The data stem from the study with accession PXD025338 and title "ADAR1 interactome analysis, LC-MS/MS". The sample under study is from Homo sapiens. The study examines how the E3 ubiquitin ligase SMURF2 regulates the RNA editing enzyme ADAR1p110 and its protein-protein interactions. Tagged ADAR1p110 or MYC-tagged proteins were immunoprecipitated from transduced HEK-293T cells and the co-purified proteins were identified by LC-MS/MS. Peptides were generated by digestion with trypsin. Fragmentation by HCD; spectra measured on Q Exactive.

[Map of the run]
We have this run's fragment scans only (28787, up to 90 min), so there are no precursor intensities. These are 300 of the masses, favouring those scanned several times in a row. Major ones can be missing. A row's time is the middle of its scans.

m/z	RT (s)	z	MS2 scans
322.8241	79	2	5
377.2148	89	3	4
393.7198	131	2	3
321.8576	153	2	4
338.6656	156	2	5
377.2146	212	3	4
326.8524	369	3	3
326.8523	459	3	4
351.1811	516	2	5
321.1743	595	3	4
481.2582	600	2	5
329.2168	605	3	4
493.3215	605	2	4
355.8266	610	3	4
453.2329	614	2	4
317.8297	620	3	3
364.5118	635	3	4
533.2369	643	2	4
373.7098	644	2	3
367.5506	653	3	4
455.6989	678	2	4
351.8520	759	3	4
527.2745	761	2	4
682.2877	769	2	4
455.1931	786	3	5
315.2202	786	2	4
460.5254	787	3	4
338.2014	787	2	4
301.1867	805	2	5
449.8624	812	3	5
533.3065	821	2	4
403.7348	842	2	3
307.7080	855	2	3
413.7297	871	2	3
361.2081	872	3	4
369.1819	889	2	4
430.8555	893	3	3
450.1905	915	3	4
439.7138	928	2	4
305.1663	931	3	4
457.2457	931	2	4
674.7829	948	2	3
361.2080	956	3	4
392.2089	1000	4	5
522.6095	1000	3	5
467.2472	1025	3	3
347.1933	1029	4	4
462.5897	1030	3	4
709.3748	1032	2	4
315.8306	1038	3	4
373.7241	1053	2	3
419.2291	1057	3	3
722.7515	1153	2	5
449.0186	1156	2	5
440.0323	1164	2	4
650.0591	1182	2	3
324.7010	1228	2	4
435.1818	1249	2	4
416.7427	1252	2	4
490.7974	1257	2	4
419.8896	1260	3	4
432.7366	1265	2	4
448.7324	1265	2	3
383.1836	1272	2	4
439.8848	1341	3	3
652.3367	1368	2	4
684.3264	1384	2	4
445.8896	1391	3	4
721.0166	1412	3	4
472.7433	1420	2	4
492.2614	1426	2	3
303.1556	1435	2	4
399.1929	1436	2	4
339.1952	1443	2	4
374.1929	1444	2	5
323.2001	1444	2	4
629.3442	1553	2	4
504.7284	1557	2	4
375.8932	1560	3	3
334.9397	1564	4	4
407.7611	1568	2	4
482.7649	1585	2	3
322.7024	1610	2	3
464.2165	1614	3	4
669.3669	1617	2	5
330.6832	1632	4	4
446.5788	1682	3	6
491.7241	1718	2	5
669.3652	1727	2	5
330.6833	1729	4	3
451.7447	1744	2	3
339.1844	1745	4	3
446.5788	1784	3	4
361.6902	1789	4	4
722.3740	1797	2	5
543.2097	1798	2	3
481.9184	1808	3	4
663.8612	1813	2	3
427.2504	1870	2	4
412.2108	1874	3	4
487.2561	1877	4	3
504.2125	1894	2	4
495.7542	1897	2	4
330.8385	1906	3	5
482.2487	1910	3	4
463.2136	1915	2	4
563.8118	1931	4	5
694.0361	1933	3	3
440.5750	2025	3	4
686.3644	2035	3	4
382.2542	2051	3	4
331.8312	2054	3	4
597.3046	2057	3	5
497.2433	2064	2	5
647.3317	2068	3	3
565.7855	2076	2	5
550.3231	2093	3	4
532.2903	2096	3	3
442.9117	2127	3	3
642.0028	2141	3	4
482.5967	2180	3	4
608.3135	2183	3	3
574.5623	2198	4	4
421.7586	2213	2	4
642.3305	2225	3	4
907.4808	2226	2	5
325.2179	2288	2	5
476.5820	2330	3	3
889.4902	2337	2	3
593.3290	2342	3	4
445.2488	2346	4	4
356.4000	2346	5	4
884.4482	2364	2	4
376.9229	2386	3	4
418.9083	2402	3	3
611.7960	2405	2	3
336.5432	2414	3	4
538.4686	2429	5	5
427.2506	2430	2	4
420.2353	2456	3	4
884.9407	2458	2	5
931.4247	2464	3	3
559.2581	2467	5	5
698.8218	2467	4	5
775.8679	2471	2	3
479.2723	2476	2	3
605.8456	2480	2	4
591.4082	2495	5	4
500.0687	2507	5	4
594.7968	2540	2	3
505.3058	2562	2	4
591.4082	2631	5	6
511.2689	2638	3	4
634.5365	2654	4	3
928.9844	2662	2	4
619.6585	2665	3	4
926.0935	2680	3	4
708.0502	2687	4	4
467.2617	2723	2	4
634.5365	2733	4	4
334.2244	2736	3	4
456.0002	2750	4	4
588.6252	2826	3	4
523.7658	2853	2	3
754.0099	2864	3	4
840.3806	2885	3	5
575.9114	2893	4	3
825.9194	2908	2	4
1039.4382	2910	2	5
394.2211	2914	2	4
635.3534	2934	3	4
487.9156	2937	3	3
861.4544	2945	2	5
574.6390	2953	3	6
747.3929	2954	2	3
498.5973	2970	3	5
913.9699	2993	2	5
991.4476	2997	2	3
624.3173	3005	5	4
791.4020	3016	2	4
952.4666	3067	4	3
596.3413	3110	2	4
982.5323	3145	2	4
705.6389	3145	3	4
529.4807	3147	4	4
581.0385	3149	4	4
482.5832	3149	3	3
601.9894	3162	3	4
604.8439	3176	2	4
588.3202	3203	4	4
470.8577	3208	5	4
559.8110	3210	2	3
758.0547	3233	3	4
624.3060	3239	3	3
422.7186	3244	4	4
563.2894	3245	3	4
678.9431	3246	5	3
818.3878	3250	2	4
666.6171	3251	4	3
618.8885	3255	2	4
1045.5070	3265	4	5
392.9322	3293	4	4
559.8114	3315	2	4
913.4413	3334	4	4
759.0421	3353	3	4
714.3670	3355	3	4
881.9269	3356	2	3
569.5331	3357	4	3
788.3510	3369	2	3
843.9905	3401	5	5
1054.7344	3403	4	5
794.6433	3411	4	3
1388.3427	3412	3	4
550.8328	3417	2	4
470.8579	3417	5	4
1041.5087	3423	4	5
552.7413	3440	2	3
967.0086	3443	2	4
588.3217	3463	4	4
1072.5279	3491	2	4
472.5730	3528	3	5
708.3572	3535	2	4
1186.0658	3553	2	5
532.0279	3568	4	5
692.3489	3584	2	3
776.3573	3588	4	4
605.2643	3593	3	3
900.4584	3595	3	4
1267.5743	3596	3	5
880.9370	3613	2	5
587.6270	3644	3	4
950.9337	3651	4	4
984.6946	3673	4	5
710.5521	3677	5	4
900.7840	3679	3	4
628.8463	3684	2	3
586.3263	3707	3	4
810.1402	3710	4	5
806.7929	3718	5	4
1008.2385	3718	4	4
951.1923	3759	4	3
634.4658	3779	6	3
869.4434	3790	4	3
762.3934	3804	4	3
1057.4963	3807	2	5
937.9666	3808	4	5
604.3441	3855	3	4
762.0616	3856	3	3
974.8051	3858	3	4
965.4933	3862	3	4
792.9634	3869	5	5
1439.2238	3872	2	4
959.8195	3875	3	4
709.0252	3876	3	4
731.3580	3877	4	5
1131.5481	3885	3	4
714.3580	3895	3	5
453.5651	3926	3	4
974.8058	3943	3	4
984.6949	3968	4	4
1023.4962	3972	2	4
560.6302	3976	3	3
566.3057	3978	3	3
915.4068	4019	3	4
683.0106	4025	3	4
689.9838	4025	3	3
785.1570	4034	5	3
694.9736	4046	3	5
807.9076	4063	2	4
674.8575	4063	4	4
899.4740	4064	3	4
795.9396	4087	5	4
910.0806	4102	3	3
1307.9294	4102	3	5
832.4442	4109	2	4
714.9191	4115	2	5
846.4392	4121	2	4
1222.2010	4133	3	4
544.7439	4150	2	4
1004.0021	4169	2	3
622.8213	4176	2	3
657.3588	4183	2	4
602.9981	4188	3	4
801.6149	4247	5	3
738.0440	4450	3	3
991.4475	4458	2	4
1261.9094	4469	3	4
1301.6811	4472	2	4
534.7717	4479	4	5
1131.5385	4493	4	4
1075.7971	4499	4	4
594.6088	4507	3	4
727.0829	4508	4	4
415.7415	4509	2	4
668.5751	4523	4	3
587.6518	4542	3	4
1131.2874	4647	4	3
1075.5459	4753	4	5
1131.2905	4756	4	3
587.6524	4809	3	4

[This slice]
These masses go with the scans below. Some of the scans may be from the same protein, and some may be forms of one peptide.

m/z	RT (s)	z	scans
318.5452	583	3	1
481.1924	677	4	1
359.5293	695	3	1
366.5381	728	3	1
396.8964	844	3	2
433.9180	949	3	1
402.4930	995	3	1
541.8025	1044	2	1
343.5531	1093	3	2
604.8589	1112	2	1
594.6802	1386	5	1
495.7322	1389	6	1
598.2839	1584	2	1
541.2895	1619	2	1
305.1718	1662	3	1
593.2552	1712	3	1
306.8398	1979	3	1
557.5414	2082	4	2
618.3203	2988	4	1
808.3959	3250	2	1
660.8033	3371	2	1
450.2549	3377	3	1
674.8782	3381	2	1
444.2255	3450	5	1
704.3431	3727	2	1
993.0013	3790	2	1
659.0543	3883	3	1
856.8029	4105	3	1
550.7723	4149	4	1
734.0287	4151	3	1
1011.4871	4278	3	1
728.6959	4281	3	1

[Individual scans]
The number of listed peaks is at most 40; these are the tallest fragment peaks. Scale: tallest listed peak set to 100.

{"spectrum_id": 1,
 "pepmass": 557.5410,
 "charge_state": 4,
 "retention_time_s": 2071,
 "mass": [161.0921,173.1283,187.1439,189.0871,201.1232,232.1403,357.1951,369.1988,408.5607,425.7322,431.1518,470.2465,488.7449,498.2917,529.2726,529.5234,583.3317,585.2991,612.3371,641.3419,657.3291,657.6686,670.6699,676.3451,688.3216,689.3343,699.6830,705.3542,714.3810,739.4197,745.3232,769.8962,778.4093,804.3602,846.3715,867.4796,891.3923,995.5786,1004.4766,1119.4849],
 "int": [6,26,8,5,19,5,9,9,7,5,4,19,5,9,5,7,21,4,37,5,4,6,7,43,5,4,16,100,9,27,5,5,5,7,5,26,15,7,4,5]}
Suggested sequence: ISGGNDKQGFPMKQGVLTHGR 99%
Fragment ions: a2 (173.1283); b2 (201.1232); y2 (232.1403); int. PMK (357.1951); y3 (369.1988); y11³⁺ (408.5607); y8-NH3²⁺ (425.7322); y4 (470.2465); y9²⁺ (498.2917); y20⁴⁺ (529.2726); y20⁴⁺+i (529.5234); y5 (583.3317); y11²⁺ (612.3371); int. PMKQGV (641.3419); y19³⁺ (676.3451); y20³⁺ (705.3542); y13²⁺ (714.3810); y7 (739.4197); y14-NH3²⁺ (769.8962); y14²⁺ (778.4093); y8 (867.4796); y9 (995.5786); b10 (1004.4766)

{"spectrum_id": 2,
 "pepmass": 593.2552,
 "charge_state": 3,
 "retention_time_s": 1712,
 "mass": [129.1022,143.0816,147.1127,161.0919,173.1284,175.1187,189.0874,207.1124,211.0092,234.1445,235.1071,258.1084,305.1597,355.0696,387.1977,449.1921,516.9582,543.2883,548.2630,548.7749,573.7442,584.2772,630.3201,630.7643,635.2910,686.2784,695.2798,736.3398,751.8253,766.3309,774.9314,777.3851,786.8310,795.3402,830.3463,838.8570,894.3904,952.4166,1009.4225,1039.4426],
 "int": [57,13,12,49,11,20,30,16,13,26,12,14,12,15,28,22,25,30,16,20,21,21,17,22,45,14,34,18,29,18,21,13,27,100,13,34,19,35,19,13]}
Suggested sequence: TSSLENHDQMSVNC[Carbamidomethyl]R 90%
Fragment ions: a2 (161.0919); y1 (175.1187); b2 (189.0874); b3-H2O (258.1084); y3 (449.1921); y4 (548.2630); y9²⁺ (573.7442); y10²⁺ (630.7643); y5 (635.2910); y11-H2O²⁺ (686.2784); y11²⁺ (695.2798); y12²⁺ (751.8253); y6 (766.3309); y13-NH3²⁺ (786.8310); y13²⁺ (795.3402); y14-NH3²⁺ (830.3463); y14²⁺ (838.8570); y7 (894.3904); y8 (1009.4225)

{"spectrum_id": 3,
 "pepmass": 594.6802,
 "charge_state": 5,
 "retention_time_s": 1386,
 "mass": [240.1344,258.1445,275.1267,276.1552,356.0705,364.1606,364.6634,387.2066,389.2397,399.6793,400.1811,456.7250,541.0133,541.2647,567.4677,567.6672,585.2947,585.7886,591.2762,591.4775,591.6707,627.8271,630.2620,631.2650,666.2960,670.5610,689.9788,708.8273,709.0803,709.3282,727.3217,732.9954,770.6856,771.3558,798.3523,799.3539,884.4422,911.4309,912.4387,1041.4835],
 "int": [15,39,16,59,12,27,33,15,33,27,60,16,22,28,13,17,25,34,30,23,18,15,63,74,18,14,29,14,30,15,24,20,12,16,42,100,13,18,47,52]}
Suggested sequence: HHQEKLEASDC[Carbamidomethyl]DHQQNSPTLERPGR 90%
Fragment ions: b2 (275.1267); b6²⁺ (387.2066); prec-NH3⁵⁺ (591.2762); prec-NH3⁵⁺+i (591.4775); y11²⁺ (627.8271); y17³⁺ (666.2960); y18³⁺ (689.9788); y19³⁺ (732.9954); y20³⁺ (770.6856); b7-H2O (884.4422)

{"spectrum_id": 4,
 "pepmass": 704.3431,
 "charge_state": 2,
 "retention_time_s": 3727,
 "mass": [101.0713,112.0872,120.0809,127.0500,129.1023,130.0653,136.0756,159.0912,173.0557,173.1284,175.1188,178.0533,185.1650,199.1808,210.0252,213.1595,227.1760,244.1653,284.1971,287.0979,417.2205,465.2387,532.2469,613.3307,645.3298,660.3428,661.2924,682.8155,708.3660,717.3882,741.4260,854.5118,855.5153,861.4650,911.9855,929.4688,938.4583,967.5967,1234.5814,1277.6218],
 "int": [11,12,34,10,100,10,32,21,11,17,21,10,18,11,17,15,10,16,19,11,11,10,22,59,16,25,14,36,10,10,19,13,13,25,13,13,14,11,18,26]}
Suggested sequence: LVAIVDVIDQNR with an iron(III) ion in place of three protons (+52.911 Da); the site is not settled 90%
Fragment ions: immonium Q (101.0713); immonium R-NH3 (112.0872); y1 (175.1188); a2 (185.1650); b2 (213.1595); b3 (284.1971); y3 (417.2205); y4 (532.2469); y5 (645.3298)

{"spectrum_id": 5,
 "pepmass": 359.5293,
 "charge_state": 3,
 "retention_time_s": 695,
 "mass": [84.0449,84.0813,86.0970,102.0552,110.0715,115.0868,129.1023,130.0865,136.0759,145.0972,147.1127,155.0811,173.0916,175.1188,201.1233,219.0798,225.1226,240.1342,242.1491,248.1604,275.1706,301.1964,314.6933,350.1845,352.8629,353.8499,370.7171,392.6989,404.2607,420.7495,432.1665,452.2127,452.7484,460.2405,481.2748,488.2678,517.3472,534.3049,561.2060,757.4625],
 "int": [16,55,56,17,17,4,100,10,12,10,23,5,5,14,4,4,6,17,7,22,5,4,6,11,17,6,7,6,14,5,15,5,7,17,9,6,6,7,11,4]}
Suggested sequence: TAM[Oxidation]AAAKAPTK 99%
Fragment ions: immonium K-NH3 (84.0813); y1-H2O (129.1023); y1-NH3 (130.0865); a2 (145.0972); y1 (147.1127); b2-H2O (155.0811); b2 (173.0916); y2 (248.1604); y8-NH3²⁺ (370.7171); y9-CH4SO²⁺ (420.7495); y9²⁺ (452.7484); y10²⁺ (488.2678); y8 (757.4625)

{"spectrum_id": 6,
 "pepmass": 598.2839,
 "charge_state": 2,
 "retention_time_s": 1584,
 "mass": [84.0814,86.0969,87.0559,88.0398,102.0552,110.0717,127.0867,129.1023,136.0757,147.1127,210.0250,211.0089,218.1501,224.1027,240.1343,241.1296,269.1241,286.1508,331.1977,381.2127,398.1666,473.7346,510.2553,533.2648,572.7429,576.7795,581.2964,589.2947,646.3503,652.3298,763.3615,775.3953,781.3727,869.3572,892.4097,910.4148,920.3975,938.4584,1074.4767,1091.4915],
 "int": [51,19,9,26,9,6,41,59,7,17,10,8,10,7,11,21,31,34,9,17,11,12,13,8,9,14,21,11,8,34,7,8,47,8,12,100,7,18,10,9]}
Suggested sequence: NK[Carbamyl]EEAAEYAK 85%
Fragment ions: immonium K-NH3 (84.0814); a1 (87.0559); immonium E (102.0552); y1-H2O (129.1023); immonium Y (136.0757); y1 (147.1127); y2 (218.1501); b2-NH3 (269.1241); b2 (286.1508); y3 (381.2127); b3-NH3 (398.1666); y4 (510.2553); y5 (581.2964); y6 (652.3298); y7-H2O (763.3615); y7 (781.3727); y8-H2O (892.4097); y8 (910.4148)

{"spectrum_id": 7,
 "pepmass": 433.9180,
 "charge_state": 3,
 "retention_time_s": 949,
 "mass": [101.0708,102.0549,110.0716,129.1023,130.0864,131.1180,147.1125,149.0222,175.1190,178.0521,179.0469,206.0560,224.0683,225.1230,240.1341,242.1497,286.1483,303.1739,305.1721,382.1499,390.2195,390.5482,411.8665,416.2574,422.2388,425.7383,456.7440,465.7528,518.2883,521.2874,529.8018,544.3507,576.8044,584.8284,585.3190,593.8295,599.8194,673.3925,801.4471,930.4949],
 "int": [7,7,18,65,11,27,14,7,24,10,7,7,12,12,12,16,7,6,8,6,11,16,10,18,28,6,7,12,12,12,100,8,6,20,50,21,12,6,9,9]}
Suggested sequence: LQKEQEKLQR 99%
Fragment ions: immonium Q (101.0708); immonium E (102.0549); y1 (175.1190); b2-NH3 (225.1230); b2 (242.1497); y2-NH3 (286.1483); y2 (303.1739); b5-H2O²⁺ (305.1721); y3 (416.2574); y7-H2O²⁺ (456.7440); y7²⁺ (465.7528); y8-NH3²⁺ (521.2874); y8²⁺ (529.8018); y4 (544.3507); y9-H2O²⁺ (584.8284); y9-NH3²⁺ (585.3190); y9²⁺ (593.8295); y5 (673.3925); y6 (801.4471); y7 (930.4949)

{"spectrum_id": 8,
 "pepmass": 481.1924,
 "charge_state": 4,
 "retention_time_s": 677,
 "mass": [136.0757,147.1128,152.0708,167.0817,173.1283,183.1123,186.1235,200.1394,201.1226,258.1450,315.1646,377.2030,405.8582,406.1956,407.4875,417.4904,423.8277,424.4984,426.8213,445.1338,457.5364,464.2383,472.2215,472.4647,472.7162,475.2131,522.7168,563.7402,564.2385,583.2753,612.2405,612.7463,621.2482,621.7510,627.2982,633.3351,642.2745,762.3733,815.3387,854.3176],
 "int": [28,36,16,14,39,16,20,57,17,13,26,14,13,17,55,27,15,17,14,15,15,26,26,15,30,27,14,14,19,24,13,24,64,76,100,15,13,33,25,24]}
Suggested sequence: no peptide assigned

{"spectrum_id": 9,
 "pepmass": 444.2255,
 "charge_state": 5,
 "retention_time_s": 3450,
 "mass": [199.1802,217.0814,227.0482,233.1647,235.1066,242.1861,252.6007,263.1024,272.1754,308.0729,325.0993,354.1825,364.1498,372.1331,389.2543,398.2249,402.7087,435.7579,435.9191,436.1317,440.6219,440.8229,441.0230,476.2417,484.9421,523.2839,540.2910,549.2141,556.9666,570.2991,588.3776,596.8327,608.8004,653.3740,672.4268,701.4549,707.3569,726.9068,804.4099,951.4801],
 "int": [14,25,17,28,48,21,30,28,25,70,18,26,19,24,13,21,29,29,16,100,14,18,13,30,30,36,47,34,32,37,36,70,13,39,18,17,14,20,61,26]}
Suggested sequence: C[Carbamidomethyl]M[Oxidation]QLTDFILKFPHSAHQK 99%
Fragment ions: int. TD (217.0814); int. DF-CO (235.1066); int. LK (242.1861); int. DF (263.1024); b2 (308.0729); y6²⁺ (354.1825); int. TDF (364.1498); b3-CH4SO (372.1331); int. LKF (389.2543); y10³⁺ (398.2249); y7²⁺ (402.7087); y11³⁺ (435.9191); b3 (436.1317); prec-H2O⁵⁺ (440.6219); prec-NH3⁵⁺ (440.8229); prec-NH3⁵⁺+i (441.0230); y8²⁺ (476.2417); y12³⁺ (484.9421); y13³⁺ (523.2839); y9²⁺ (540.2910); b4 (549.2141); y14³⁺ (556.9666); y5 (570.2991); y10²⁺ (596.8327); y11²⁺ (653.3740); y6 (707.3569); y12²⁺ (726.9068); y7 (804.4099); y8 (951.4801)

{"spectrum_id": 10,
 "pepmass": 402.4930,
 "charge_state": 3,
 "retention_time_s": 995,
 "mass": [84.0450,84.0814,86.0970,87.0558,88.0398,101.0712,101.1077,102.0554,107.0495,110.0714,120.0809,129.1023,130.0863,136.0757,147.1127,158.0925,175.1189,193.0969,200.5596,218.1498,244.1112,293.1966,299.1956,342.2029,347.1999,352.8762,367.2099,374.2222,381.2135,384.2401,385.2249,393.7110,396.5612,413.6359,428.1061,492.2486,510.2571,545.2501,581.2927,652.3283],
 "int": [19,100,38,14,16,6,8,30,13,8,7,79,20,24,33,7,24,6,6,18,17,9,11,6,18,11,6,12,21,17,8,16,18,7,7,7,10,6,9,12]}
Against scan 6, the neutral mass is about 9.90 Da heavier. Recurring here: scan 6's y1, y2, y3, y4, y5 and y6.
Suggested sequence: NKEEAAEYAK plus an iron(III) ion in place of three protons (+52.911 Da), site not determined 90%
Fragment ions: immonium E-H2O (84.0450); immonium K-NH3 (84.0814); a1 (87.0558); immonium K (101.1077); immonium E (102.0554); y1-H2O (129.1023); y1-NH3 (130.0863); immonium Y (136.0757); y1 (147.1127); y2 (218.1498); y3 (381.2135); y4-H2O (492.2486); y4 (510.2571); y5 (581.2927); y6 (652.3283)

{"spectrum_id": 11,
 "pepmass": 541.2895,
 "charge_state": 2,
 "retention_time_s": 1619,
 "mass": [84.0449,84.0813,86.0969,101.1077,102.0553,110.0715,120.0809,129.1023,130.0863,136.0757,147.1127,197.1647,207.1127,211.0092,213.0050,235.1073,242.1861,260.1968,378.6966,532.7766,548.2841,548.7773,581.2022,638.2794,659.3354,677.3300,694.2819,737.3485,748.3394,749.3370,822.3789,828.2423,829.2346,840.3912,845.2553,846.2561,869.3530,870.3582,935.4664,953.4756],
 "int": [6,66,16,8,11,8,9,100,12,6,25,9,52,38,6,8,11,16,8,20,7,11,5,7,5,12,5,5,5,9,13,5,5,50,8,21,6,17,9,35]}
Suggested sequence: KLYC[Carbamidomethyl]QELK 99%
Fragment ions: immonium E-H2O (84.0449); immonium K-NH3 (84.0813); immonium L/I (86.0969); a1 (101.1077); immonium E (102.0553); y1-H2O (129.1023); y1-NH3 (130.0863); immonium Y (136.0757); y1 (147.1127); b2 (242.1861); y2 (260.1968); prec-NH3²⁺ (532.7766); int. YC[Carbamidomethyl]QE (581.2022); y5 (677.3300); b6 (822.3789); y6 (840.3912); b7 (935.4664); y7 (953.4756)

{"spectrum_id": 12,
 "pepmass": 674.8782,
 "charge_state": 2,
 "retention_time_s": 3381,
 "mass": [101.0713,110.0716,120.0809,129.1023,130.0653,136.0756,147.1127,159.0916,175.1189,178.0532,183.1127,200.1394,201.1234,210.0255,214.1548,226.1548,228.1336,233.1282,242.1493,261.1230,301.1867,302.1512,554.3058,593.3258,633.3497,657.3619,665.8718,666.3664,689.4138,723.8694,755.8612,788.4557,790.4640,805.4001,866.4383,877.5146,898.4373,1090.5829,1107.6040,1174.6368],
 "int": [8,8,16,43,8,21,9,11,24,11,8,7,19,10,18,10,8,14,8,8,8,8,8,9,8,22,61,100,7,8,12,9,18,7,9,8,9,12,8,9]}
Suggested sequence: QINWTVLYRR 60%
Fragment ions: a1 (101.0713); immonium Y (136.0756); immonium W (159.0916); y1 (175.1189); int. TV-H2O (183.1127); int. IN-CO (200.1394); int. TV (201.1234); a2 (214.1548); int. IN (228.1336); b2 (242.1493); y8²⁺ (554.3058); prec-H2O²⁺ (665.8718); prec-NH3²⁺ (666.3664); y5-NH3 (689.4138); y8-NH3 (1090.5829); y8 (1107.6040); b9 (1174.6368)

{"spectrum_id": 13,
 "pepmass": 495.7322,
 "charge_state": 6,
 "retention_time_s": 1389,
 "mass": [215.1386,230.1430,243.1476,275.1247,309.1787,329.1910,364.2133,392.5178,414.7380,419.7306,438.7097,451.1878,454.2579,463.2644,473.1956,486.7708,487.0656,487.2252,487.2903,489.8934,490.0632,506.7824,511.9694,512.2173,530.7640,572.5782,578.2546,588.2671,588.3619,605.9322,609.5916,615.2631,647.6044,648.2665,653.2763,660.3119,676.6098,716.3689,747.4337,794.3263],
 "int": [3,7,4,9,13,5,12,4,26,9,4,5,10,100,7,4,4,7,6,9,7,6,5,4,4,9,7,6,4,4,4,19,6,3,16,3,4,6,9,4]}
Suggested sequence: HHQEKLEASDC[Carbamidomethyl]DHQQNSPTLERPGR 99%
Fragment ions: int. TL (215.1386); y4²⁺ (243.1476); b2 (275.1247); y8³⁺ (309.1787); y3 (329.1910); y6²⁺ (364.2133); b10³⁺ (392.5178); y7²⁺ (414.7380); y8-H2O²⁺ (454.2579); y8²⁺ (463.2644); y9²⁺ (506.7824); b9²⁺ (530.7640); b14³⁺ (572.5782); b10²⁺ (588.2671); b15³⁺ (615.2631); b16³⁺ (653.2763); b5 (660.3119); b13²⁺ (794.3263)

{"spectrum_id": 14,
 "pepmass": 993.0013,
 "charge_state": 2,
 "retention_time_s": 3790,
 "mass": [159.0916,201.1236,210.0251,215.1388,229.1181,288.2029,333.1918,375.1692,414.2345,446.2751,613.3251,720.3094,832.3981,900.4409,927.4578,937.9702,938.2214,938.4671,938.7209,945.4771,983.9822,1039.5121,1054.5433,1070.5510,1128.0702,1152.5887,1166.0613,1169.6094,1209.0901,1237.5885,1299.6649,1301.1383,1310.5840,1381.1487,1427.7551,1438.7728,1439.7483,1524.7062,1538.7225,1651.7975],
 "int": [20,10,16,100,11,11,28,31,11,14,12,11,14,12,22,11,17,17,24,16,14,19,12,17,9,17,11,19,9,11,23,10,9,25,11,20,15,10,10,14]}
Suggested sequence: AGNDAQKFIYESDVLWK via the M+1 peak 90%
Fragment ions: immonium W (159.0916); y2 (333.1918); y3 (446.2751); b8 (832.3981); b9-H2O (927.4578); b9 (945.4771); prec-NH3²⁺ (983.9822); y8 (1039.5121); y9 (1152.5887); b11 (1237.5885); y10 (1299.6649); y11 (1427.7551); b14 (1538.7225); b15 (1651.7975)

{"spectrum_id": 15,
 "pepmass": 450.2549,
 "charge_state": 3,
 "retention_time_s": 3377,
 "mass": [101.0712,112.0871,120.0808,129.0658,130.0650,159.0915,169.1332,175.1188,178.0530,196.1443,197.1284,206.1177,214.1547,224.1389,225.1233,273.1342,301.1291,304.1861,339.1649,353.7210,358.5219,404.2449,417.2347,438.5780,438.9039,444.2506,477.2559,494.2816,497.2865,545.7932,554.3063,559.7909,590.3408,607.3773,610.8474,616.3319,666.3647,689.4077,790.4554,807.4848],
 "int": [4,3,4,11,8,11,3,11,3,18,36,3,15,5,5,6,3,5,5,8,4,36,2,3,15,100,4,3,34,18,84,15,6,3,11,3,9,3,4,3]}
Suggested sequence: QINWTVLYRR 99%
Fragment ions: a1 (101.0712); immonium R-NH3 (112.0871); immonium W (159.0915); y1 (175.1188); a2 (214.1547); b2-H2O (224.1389); b2-NH3 (225.1233); int. NW-CO (273.1342); int. NW (301.1291); y4²⁺ (304.1861); b3-NH3 (339.1649); y5²⁺ (353.7210); y6²⁺ (404.2449); prec-H2O³⁺ (444.2506); y3-NH3 (477.2559); y3 (494.2816); y7²⁺ (497.2865); y8-NH3²⁺ (545.7932); y8²⁺ (554.3063); y4-NH3 (590.3408); y9²⁺ (610.8474); y5-NH3 (689.4077); y6-NH3 (790.4554); y6 (807.4848)

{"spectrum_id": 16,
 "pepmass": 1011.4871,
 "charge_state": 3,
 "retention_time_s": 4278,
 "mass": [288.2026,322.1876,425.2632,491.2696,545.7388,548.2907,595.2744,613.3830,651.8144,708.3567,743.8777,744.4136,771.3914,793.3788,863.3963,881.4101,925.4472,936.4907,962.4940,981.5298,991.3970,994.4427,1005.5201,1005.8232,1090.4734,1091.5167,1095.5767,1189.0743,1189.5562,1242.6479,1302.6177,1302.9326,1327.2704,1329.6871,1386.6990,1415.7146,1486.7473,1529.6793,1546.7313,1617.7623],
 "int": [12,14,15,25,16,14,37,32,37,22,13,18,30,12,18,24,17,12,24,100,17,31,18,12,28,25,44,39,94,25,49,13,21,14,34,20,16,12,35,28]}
Suggested sequence: [Acetyl]-MENSEKTEVVLLAC[Carbamidomethyl]GSFNPITNMHLR 90%
Fragment ions: y2 (288.2026); y3 (425.2632); y8²⁺ (491.2696); b9²⁺ (545.7388); y9²⁺ (548.2907); b10²⁺ (595.2744); b11²⁺ (651.8144); b12²⁺ (708.3567); b13²⁺ (743.8777); y6 (771.3914); y8 (981.5298); b8 (991.3970); prec-NH3³⁺ (1005.8232); b9 (1090.4734); y9 (1095.5767); b10 (1189.5562); y10 (1242.6479); b11 (1302.6177); y11 (1329.6871); y12 (1386.6990); b12 (1415.7146); b13 (1486.7473); y13-NH3 (1529.6793); y13 (1546.7313); y14 (1617.7623)

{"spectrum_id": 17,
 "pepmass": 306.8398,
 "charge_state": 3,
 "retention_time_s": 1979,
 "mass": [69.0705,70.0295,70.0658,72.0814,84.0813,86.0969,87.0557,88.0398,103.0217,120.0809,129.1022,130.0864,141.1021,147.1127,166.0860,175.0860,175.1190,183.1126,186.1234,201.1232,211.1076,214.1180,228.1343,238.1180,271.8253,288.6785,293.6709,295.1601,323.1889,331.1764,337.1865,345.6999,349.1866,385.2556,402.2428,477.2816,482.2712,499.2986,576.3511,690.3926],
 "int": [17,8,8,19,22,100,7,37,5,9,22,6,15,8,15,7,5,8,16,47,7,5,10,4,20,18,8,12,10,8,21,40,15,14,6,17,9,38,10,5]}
Suggested sequence: SSPAVSRSK 90%
Fragment ions: immonium P (70.0658); immonium V (72.0814); immonium K-NH3 (84.0813); y1-H2O (129.1022); y1-NH3 (130.0864); y1 (147.1127); y5²⁺ (288.6785); y4 (477.2816); y5 (576.3511)

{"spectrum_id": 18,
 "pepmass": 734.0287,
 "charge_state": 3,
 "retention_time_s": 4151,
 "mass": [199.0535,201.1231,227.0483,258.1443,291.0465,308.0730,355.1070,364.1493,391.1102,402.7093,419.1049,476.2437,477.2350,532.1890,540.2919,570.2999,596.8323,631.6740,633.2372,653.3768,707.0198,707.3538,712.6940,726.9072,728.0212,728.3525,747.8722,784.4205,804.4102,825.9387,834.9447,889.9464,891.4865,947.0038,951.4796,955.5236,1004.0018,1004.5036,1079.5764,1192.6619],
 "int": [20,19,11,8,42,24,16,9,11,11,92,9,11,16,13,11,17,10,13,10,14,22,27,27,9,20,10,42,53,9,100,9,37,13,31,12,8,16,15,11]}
Relative to scan 9, the neutral mass is about 17.03 Da lighter. Shared peaks include that scan's y7, y7²⁺, y8, y8²⁺, y9²⁺, y10²⁺, y11²⁺ and y12²⁺. Moved by the same mass: scan 9's b2 to 291.0465, b3 to 419.1049, b4 to 532.1890.
Suggested sequence: C[Pyro-carbamidomethyl]M[Oxidation]QLTDFILKFPHSAHQK 90%
Fragment ions: b2-CH4SO (227.0483); y2-NH3 (258.1443); b2 (291.0465); b3-CH4SO (355.1070); int. TDF (364.1493); a3 (391.1102); y7²⁺ (402.7093); b3 (419.1049); y8²⁺ (476.2437); int. LTDF (477.2350); b4 (532.1890); y9²⁺ (540.2919); y5 (570.2999); y10²⁺ (596.8323); b5 (633.2372); y11²⁺ (653.3768); y6 (707.3538); prec-CH4SO³⁺ (712.6940); y12²⁺ (726.9072); prec-H2O³⁺ (728.0212); prec-NH3³⁺ (728.3525); y13²⁺ (784.4205); y7 (804.4102); y14-H2O²⁺ (825.9387); y14²⁺ (834.9447); y15²⁺ (891.4865); y16-NH3²⁺ (947.0038); y8 (951.4796); y16²⁺ (955.5236); y9 (1079.5764); y10 (1192.6619)

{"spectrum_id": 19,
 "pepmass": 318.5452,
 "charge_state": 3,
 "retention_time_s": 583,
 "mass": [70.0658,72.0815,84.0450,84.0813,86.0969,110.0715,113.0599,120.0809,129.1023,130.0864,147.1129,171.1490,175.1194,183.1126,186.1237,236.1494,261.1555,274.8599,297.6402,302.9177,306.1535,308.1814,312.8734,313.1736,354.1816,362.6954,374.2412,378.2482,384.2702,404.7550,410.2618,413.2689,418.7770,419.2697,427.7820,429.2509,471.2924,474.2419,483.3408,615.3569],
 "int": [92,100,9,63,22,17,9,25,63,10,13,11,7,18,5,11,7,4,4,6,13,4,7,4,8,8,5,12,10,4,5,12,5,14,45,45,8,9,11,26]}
Suggested sequence: VVRKPLNK 99%
Fragment ions: immonium P (70.0658); immonium V (72.0815); immonium K-NH3 (84.0813); immonium L/I (86.0969); y1-H2O (129.1023); y1-NH3 (130.0864); y1 (147.1129); a2 (171.1490); y4²⁺ (236.1494); y2 (261.1555); prec-NH3³⁺ (312.8734); y3 (374.2412); y6²⁺ (378.2482); int. VRK (384.2702); y7-NH3²⁺ (419.2697); y7²⁺ (427.7820); y4 (471.2924); b4 (483.3408)

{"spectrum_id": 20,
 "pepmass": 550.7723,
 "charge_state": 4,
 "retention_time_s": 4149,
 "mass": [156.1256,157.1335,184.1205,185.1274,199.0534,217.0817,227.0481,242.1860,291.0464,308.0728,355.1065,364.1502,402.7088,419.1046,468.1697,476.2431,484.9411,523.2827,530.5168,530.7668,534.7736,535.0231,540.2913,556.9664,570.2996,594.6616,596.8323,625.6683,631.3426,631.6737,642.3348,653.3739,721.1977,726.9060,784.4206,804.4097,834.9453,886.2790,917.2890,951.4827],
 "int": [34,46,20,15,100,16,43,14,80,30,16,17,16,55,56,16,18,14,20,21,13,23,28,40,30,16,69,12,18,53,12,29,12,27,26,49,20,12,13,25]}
The same neutral mass as scan 18, in a different charge state and at about the same time. The peaks in common include that scan's y8, y8²⁺, y9²⁺, y10²⁺, y11²⁺, y12²⁺, y13²⁺ and y14²⁺.
Suggested sequence: C[Pyro-carbamidomethyl]M[Oxidation]QLTDFILKFPHSAHQK 90%
Fragment ions: int. TD (217.0817); b2-CH4SO (227.0481); int. LK (242.1860); b2 (291.0464); b3-CH4SO (355.1065); int. TDF (364.1502); y7²⁺ (402.7088); b3 (419.1046); y8²⁺ (476.2431); y12³⁺ (484.9411); y13³⁺ (523.2827); prec-CH4SO⁴⁺ (534.7736); prec-CH4SO⁴⁺+i (535.0231); y9²⁺ (540.2913); y14³⁺ (556.9664); y5 (570.2996); y15³⁺ (594.6616); y10²⁺ (596.8323); y11²⁺ (653.3739); y12²⁺ (726.9060); y13²⁺ (784.4206); y7 (804.4097); y14²⁺ (834.9453); y8 (951.4827)

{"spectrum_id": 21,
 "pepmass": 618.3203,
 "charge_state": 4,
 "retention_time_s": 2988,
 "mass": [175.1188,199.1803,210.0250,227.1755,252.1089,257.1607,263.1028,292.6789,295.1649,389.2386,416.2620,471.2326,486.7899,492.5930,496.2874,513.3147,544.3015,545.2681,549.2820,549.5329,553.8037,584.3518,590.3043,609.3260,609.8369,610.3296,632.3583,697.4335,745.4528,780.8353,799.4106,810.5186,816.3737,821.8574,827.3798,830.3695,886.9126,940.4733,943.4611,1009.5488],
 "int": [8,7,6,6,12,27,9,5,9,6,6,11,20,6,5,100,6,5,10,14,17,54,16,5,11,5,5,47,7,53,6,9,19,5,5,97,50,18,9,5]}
Suggested sequence: HNLYSSESEDRNAGVILAPLQR via the M+1 peak 90%
Fragment ions: y1 (175.1188); int. IL-CO (199.1803); int. IL (227.1755); b2 (252.1089); y4²⁺ (257.1607); y5²⁺ (292.6789); y3 (416.2620); y4-NH3 (496.2874); y4 (513.3147); y5 (584.3518); y6 (697.4335); b14²⁺ (780.8353); y7 (810.5186); b15-NH3²⁺ (821.8574); b15²⁺ (830.3695); b16²⁺ (886.9126); b17²⁺ (943.4611)

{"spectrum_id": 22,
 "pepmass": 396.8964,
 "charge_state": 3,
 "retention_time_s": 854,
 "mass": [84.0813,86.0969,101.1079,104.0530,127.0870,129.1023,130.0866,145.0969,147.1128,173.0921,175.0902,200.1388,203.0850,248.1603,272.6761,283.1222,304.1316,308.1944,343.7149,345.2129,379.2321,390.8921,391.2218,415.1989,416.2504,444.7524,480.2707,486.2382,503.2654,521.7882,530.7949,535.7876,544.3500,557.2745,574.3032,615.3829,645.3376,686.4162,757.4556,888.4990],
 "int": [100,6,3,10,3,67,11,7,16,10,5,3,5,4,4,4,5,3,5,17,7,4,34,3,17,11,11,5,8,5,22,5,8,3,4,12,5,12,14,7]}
Against scan 5, this peptide measures about 112.10 Da heavier. The peaks in common include scan 5's y1, y2 and y8.
Suggested sequence: KTAMAAAKAPTK 99%
Fragment ions: immonium K-NH3 (84.0813); a1 (101.1079); immonium M (104.0530); y1-H2O (129.1023); y1-NH3 (130.0866); int. TA-CO (145.0969); y1 (147.1128); int. TA (173.0921); int. AM-CO (175.0902); int. AK (200.1388); int. AM (203.0850); y2 (248.1603); y5²⁺ (272.6761); int. TAM (304.1316); y6²⁺ (308.1944); y7²⁺ (343.7149); y3 (345.2129); y8²⁺ (379.2321); prec-H2O³⁺ (390.8921); prec-NH3³⁺ (391.2218); b4-NH3 (415.1989); y4 (416.2504); y9²⁺ (444.7524); y10²⁺ (480.2707); b5-NH3 (486.2382); b5 (503.2654); b11²⁺ (521.7882); y11²⁺ (530.7949); y5 (544.3500); b6-NH3 (557.2745); b6 (574.3032); y6 (615.3829); b7 (645.3376); y7 (686.4162); y8 (757.4556); y9 (888.4990)

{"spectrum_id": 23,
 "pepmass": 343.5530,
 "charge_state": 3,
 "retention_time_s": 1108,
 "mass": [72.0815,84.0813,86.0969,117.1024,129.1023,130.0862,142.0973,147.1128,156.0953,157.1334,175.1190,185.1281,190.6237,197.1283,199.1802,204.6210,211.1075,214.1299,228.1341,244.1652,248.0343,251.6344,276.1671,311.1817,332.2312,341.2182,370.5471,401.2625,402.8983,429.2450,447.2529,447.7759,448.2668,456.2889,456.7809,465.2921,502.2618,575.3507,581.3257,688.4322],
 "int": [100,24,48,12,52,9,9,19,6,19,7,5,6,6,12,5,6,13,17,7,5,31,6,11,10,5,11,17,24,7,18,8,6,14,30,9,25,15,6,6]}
Suggested sequence: LNIVSIGKGK 75%
Fragment ions: immonium V (72.0815); immonium K-NH3 (84.0813); immonium L/I (86.0969); y1-H2O (129.1023); y1-NH3 (130.0862); y1 (147.1128); b2-NH3 (211.1075); b2 (228.1341); y3 (332.2312); b3 (341.2182); y8²⁺ (401.2625); y7 (688.4322)

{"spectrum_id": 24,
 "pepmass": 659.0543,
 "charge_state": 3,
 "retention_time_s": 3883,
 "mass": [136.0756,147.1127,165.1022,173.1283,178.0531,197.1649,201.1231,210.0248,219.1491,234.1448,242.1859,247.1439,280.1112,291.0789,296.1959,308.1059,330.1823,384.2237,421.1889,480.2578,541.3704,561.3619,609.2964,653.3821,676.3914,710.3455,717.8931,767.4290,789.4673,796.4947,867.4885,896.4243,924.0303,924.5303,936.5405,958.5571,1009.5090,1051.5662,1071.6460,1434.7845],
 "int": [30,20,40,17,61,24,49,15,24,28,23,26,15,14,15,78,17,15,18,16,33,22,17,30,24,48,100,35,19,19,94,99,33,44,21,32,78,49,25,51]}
Suggested sequence: KITVVPSAKDFIDLTLSK 99%
Fragment ions: y1 (147.1127); int. TV-CO (173.1283); int. TV (201.1231); y2 (234.1448); b2 (242.1859); int. VVP (296.1959); y6-NH3²⁺ (330.1823); int. PSAK (384.2237); b5 (541.3704); y5 (561.3619); prec-NH3³⁺ (653.3821); y6 (676.3914); y13²⁺ (717.8931); y14²⁺ (767.4290); y7 (789.4673); b8 (796.4947); y16²⁺ (867.4885); y17²⁺ (924.0303); y17²⁺+i (924.5303); y8 (936.5405); y9 (1051.5662); y13 (1434.7845)

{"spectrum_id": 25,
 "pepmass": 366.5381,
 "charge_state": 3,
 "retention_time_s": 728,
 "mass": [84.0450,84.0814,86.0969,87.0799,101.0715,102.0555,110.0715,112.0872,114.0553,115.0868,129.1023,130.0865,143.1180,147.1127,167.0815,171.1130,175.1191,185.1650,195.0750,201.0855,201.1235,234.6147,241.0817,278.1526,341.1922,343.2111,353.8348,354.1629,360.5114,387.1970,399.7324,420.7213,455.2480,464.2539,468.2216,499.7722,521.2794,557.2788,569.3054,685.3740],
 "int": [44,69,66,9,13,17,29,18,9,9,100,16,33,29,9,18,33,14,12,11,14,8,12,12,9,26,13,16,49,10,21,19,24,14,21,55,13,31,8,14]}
Suggested sequence: VAELKGHTSR 90%
Fragment ions: immonium E-H2O (84.0450); immonium K-NH3 (84.0814); immonium L/I (86.0969); immonium E (102.0555); immonium H (110.0715); immonium R-NH3 (112.0872); a2 (143.1180); b2 (171.1130); y1 (175.1191); y7²⁺ (399.7324); y8-H2O²⁺ (455.2480); y8²⁺ (464.2539); y9²⁺ (499.7722); y5 (557.2788); y6 (685.3740)

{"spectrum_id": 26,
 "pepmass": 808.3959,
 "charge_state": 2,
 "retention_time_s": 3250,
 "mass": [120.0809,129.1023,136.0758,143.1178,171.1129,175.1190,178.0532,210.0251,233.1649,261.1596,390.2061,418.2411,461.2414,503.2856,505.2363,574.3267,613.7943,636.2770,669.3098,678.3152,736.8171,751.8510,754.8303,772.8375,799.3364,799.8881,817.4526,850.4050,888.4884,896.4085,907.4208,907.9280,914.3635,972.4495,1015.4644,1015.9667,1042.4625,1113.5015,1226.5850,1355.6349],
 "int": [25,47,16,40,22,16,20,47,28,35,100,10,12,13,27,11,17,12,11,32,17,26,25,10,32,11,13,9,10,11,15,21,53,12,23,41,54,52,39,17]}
Suggested sequence: LFELAKDYMN[Deamidated]GTGR 75%
Fragment ions: immonium F (120.0809); immonium Y (136.0758); y1 (175.1190); a2 (233.1649); b2 (261.1596); b3 (390.2061); int. FELA (461.2414); b4 (503.2856); y5 (505.2363); b5 (574.3267); b10²⁺ (613.7943); y6 (636.2770); y12-H2O²⁺ (669.3098); y12²⁺ (678.3152); y13²⁺ (751.8510); y7 (799.3364); prec-NH3²⁺ (799.8881); b7 (817.4526); y8 (914.3635); y9 (1042.4625); y10 (1113.5015); b10 (1226.5850); y12 (1355.6349)

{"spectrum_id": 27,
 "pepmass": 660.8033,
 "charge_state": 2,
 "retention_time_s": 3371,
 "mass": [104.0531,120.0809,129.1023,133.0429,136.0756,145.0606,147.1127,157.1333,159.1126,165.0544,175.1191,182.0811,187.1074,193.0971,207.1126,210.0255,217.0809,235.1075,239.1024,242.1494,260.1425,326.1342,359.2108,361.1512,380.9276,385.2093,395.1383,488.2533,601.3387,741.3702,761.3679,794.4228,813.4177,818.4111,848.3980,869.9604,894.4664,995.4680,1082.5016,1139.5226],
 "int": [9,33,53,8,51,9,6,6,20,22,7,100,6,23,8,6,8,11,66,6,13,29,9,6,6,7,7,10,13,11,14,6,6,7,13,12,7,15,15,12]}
Suggested sequence: MKVELC[Carbamidomethyl]SFSGY 98%
Fragment ions: immonium M (104.0531); immonium F (120.0809); immonium C(cam) (133.0429); immonium Y (136.0756); int. SG (145.0606); y1 (182.0811); int. SF-CO (207.1126); int. SF (235.1075); y2 (239.1024); b2 (260.1425); y3 (326.1342); b3 (359.2108); int. LC[Carbamidomethyl]S (361.1512); int. C[Carbamidomethyl]SF (395.1383); b4 (488.2533); b5 (601.3387); b6 (761.3679); b7 (848.3980); b8 (995.4680); b9 (1082.5016); b10 (1139.5226)

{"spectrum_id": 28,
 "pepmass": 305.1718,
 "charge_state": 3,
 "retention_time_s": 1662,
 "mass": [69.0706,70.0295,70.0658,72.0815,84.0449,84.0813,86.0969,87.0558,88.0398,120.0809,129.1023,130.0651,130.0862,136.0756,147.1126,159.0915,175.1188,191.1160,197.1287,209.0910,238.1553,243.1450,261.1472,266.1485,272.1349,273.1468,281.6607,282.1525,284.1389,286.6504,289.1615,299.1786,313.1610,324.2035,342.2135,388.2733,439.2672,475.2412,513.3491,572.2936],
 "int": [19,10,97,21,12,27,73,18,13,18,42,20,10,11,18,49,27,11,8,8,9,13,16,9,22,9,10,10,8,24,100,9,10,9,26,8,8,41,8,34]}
Suggested sequence: NKVPWNR 99%
Fragment ions: immonium P (70.0658); immonium V (72.0815); immonium K-NH3 (84.0813); a1 (87.0558); immonium W (159.0915); y1 (175.1188); int. VP (197.1287); b2 (243.1450); y2-NH3 (272.1349); int. PW (284.1389); y4²⁺ (286.6504); y2 (289.1615); b3-H2O (324.2035); b3 (342.2135); b4 (439.2672); y3 (475.2412); y4 (572.2936)

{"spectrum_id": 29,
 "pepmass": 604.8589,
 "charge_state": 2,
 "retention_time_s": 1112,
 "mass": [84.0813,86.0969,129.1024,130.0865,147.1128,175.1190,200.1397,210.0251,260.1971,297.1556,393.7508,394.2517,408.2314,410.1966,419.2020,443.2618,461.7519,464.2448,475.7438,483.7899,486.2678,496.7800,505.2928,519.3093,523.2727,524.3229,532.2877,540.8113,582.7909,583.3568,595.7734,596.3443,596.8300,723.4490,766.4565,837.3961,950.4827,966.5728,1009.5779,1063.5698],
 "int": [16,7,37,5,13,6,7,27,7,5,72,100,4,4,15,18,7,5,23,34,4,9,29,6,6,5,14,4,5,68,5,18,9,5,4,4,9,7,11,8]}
Suggested sequence: KAPAQK[Carbamyl]VPAQK 25%; or K[Carbamyl]APAQKVPAQK 10%
Positional isomers that this scan does not fully resolve.
Fragment ions, taking the likeliest candidate: immonium K-NH3 (84.0813); y1-H2O (129.1024); y1-NH3 (130.0865); y1 (147.1128); b2 (200.1397); y4 (443.2618); y9-NH3²⁺ (496.7800); y9²⁺ (505.2928); y10²⁺ (540.8113); prec-NH3²⁺ (596.3443); b7 (766.4565); y9 (1009.5779)

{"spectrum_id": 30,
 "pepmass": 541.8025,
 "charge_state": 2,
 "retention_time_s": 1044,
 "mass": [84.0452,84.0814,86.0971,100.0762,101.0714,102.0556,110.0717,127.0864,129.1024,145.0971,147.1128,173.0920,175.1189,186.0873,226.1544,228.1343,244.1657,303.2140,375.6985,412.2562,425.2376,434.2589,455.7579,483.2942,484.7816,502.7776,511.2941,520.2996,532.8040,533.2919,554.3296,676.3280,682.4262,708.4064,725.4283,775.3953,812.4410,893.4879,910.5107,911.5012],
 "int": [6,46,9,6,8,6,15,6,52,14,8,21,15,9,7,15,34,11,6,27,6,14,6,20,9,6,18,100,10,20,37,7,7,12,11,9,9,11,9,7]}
Suggested sequence: ATGQK[Carbamyl]AAPAPK 90%
Fragment ions: immonium Q-NH3 (84.0452); immonium K-NH3 (84.0814); immonium Q (101.0714); y1-H2O (129.1024); a2 (145.0971); y1 (147.1128); b2 (173.0920); y2-H2O (226.1544); y2 (244.1657); b8-H2O²⁺ (375.6985); y4 (412.2562); y9²⁺ (455.7579); y5 (483.2942); prec-NH3²⁺ (533.2919); y6 (554.3296); y7-NH3 (708.4064); y7 (725.4283); y9-NH3 (893.4879); y9 (910.5107)

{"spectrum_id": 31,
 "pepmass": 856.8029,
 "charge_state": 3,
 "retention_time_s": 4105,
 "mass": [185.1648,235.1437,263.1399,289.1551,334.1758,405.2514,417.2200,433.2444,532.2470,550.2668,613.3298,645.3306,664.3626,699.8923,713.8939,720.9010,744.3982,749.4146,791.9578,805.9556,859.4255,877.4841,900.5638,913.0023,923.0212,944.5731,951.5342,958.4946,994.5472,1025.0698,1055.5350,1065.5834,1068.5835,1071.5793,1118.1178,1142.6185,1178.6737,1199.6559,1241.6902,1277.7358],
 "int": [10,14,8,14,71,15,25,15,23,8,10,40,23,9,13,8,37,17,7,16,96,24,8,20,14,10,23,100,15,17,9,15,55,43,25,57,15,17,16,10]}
Relative to scan 4, this peptide measures about 1160.72 Da heavier. Shared peaks include scan 4's y3, y4 and y5.
Suggested sequence: VAYVSFGPHAGKLVAIVDVIDQNR 99%
Fragment ions: int. YV-CO (235.1437); int. YV (263.1399); b3 (334.1758); a4 (405.2514); y3 (417.2200); b4 (433.2444); y4 (532.2470); y5 (645.3306); b13²⁺ (664.3626); b14²⁺ (713.8939); y6 (744.3982); b15²⁺ (749.4146); b16²⁺ (805.9556); y7 (859.4255); b18²⁺ (913.0023); y17²⁺ (923.0212); y18²⁺ (951.5342); y19²⁺ (1025.0698); y20²⁺ (1068.5835); y9 (1071.5793); y21²⁺ (1118.1178); y10 (1142.6185); y22²⁺ (1199.6559); y11 (1241.6902)

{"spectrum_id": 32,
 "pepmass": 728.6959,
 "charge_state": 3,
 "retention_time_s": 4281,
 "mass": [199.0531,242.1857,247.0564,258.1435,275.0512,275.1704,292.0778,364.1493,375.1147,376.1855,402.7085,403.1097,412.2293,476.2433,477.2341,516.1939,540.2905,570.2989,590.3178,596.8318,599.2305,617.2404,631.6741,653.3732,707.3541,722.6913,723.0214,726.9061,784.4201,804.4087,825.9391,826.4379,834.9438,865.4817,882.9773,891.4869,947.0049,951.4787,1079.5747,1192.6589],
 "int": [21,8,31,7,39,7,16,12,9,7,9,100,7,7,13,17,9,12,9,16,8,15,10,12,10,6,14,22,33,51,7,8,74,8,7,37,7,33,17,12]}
Relative to scan 20, the neutral mass is about 15.99 Da lighter. Shared peaks include that scan's y8, y8²⁺, y9²⁺, y10²⁺, y11²⁺, y12²⁺, y13²⁺ and y14²⁺. Shifted by that mass: scan 20's b2 to 275.0512, b3 to 403.1097.
Suggested sequence: C[Pyro-carbamidomethyl]MQLTDFILKFPHSAHQK 75%
Fragment ions: int. LK (242.1857); a2 (247.0564); y2-NH3 (258.1435); b2 (275.0512); y2 (275.1704); int. TDF (364.1493); a3 (375.1147); int. DFI (376.1855); y7²⁺ (402.7085); b3 (403.1097); y3 (412.2293); y8²⁺ (476.2433); int. LTDF (477.2341); b4 (516.1939); y9²⁺ (540.2905); y5 (570.2989); y10²⁺ (596.8318); b5-H2O (599.2305); b5 (617.2404); y11²⁺ (653.3732); y6 (707.3541); prec-H2O³⁺ (722.6913); prec-NH3³⁺ (723.0214); y12²⁺ (726.9061); y13²⁺ (784.4201); y7 (804.4087); y14-H2O²⁺ (825.9391); y14-NH3²⁺ (826.4379); y14²⁺ (834.9438); y15-NH3²⁺ (882.9773); y15²⁺ (891.4869); y16-NH3²⁺ (947.0049); y8 (951.4787); y9 (1079.5747); y10 (1192.6589)

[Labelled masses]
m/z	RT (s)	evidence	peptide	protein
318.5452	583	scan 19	VVRKPLNK	RPS6
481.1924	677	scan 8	no label	-
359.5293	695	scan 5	TAM[Oxidation]AAAKAPTK	RPL24
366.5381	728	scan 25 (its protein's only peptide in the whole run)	VAELKGHTSR	CDC20 (rests on one peptide)
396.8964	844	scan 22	KTAMAAAKAPTK	RPL24
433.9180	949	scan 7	LQKEQEKLQR	EIF4B
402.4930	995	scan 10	NKEEAAEYAK with an iron(III) ion in place of three protons (+52.911 Da) (unlocalised)	RPS6
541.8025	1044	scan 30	ATGQK[Carbamyl]AAPAPK	RPL14
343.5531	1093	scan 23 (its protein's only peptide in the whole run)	LNIVSIGKGK (uncertain)	YME1L1, if the peptide is right (rests on one peptide)
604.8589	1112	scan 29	KAPAQK[Carbamyl]VPAQK (only a guess)	RPL14, if the peptide is right
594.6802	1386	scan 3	HHQEKLEASDC[Carbamidomethyl]DHQQNSPTLERPGR	NMNAT1
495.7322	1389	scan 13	HHQEKLEASDC[Carbamidomethyl]DHQQNSPTLERPGR	NMNAT1
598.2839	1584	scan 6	NK[Carbamyl]EEAAEYAK	RPS6
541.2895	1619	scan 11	KLYC[Carbamidomethyl]QELK	GNL3
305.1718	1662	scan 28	NKVPWNR	MAPK1
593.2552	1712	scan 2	TSSLENHDQMSVNC[Carbamidomethyl]R	DICER1
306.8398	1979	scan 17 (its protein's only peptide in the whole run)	SSPAVSRSK	DENND4C (rests on one peptide)
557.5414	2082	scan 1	ISGGNDKQGFPMKQGVLTHGR	RPS6
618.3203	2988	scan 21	HNLYSSESEDRNAGVILAPLQR via the M+1 peak	NMNAT1
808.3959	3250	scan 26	LFELAKDYMN[Deamidated]GTGR (uncertain)	NMNAT1, if the peptide is right
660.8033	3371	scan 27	MKVELC[Carbamidomethyl]SFSGY	RPL24
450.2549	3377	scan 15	QINWTVLYRR	RPL24
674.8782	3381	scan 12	QINWTVLYRR (uncertain)	RPL24, if the peptide is right
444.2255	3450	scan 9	C[Carbamidomethyl]M[Oxidation]QLTDFILKFPHSAHQK	RPL14
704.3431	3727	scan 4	LVAIVDVIDQNR with an iron(III) ion in place of three protons (+52.911 Da); the site is not settled	RPL14
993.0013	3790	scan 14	AGNDAQKFIYESDVLWK via the M+1 peak	NMNAT1
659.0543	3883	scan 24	KITVVPSAKDFIDLTLSK	GTPBP4
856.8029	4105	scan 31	VAYVSFGPHAGKLVAIVDVIDQNR	RPL14
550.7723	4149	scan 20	C[Pyro-carbamidomethyl]M[Oxidation]QLTDFILKFPHSAHQK	RPL14
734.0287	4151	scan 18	C[Pyro-carbamidomethyl]M[Oxidation]QLTDFILKFPHSAHQK	RPL14
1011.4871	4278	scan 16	[Acetyl]-MENSEKTEVVLLAC[Carbamidomethyl]GSFNPITNMHLR	NMNAT1
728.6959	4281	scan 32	C[Pyro-carbamidomethyl]MQLTDFILKFPHSAHQK (uncertain)	RPL14, if the peptide is right

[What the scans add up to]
- Scans 1, 6, 10 and 19: 3 peptides of Small ribosomal subunit protein eS6 (RPS6, P62753). These scans cover residues 52-72, 157-164 and 202-211 of its 249 residues.
- Scans 3, 13, 14, 16 and 21: 4 peptides of Nicotinamide/nicotinic acid mononucleotide adenylyltransferase 1 (NMNAT1, Q9HAN9). These scans cover residues 1-26, 101-125, 189-205 and 251-272 of its 279 residues. Scan 26 may belong here too.
- Scans 4, 9, 18, 20, 30 and 31: 4 peptides of Large ribosomal subunit protein eL14 (RPL14, P50914). These scans cover residues 12-35, 54-71 and 183-193 of its 215 residues. Scans 29 and 32 may belong here too.
- Scans 5, 15, 22 and 27: 4 peptides of Large ribosomal subunit protein eL24 (RPL24, P83731). These scans cover residues 1-11, 48-57 and 124-135 of its 157 residues. Scan 12 may belong here too.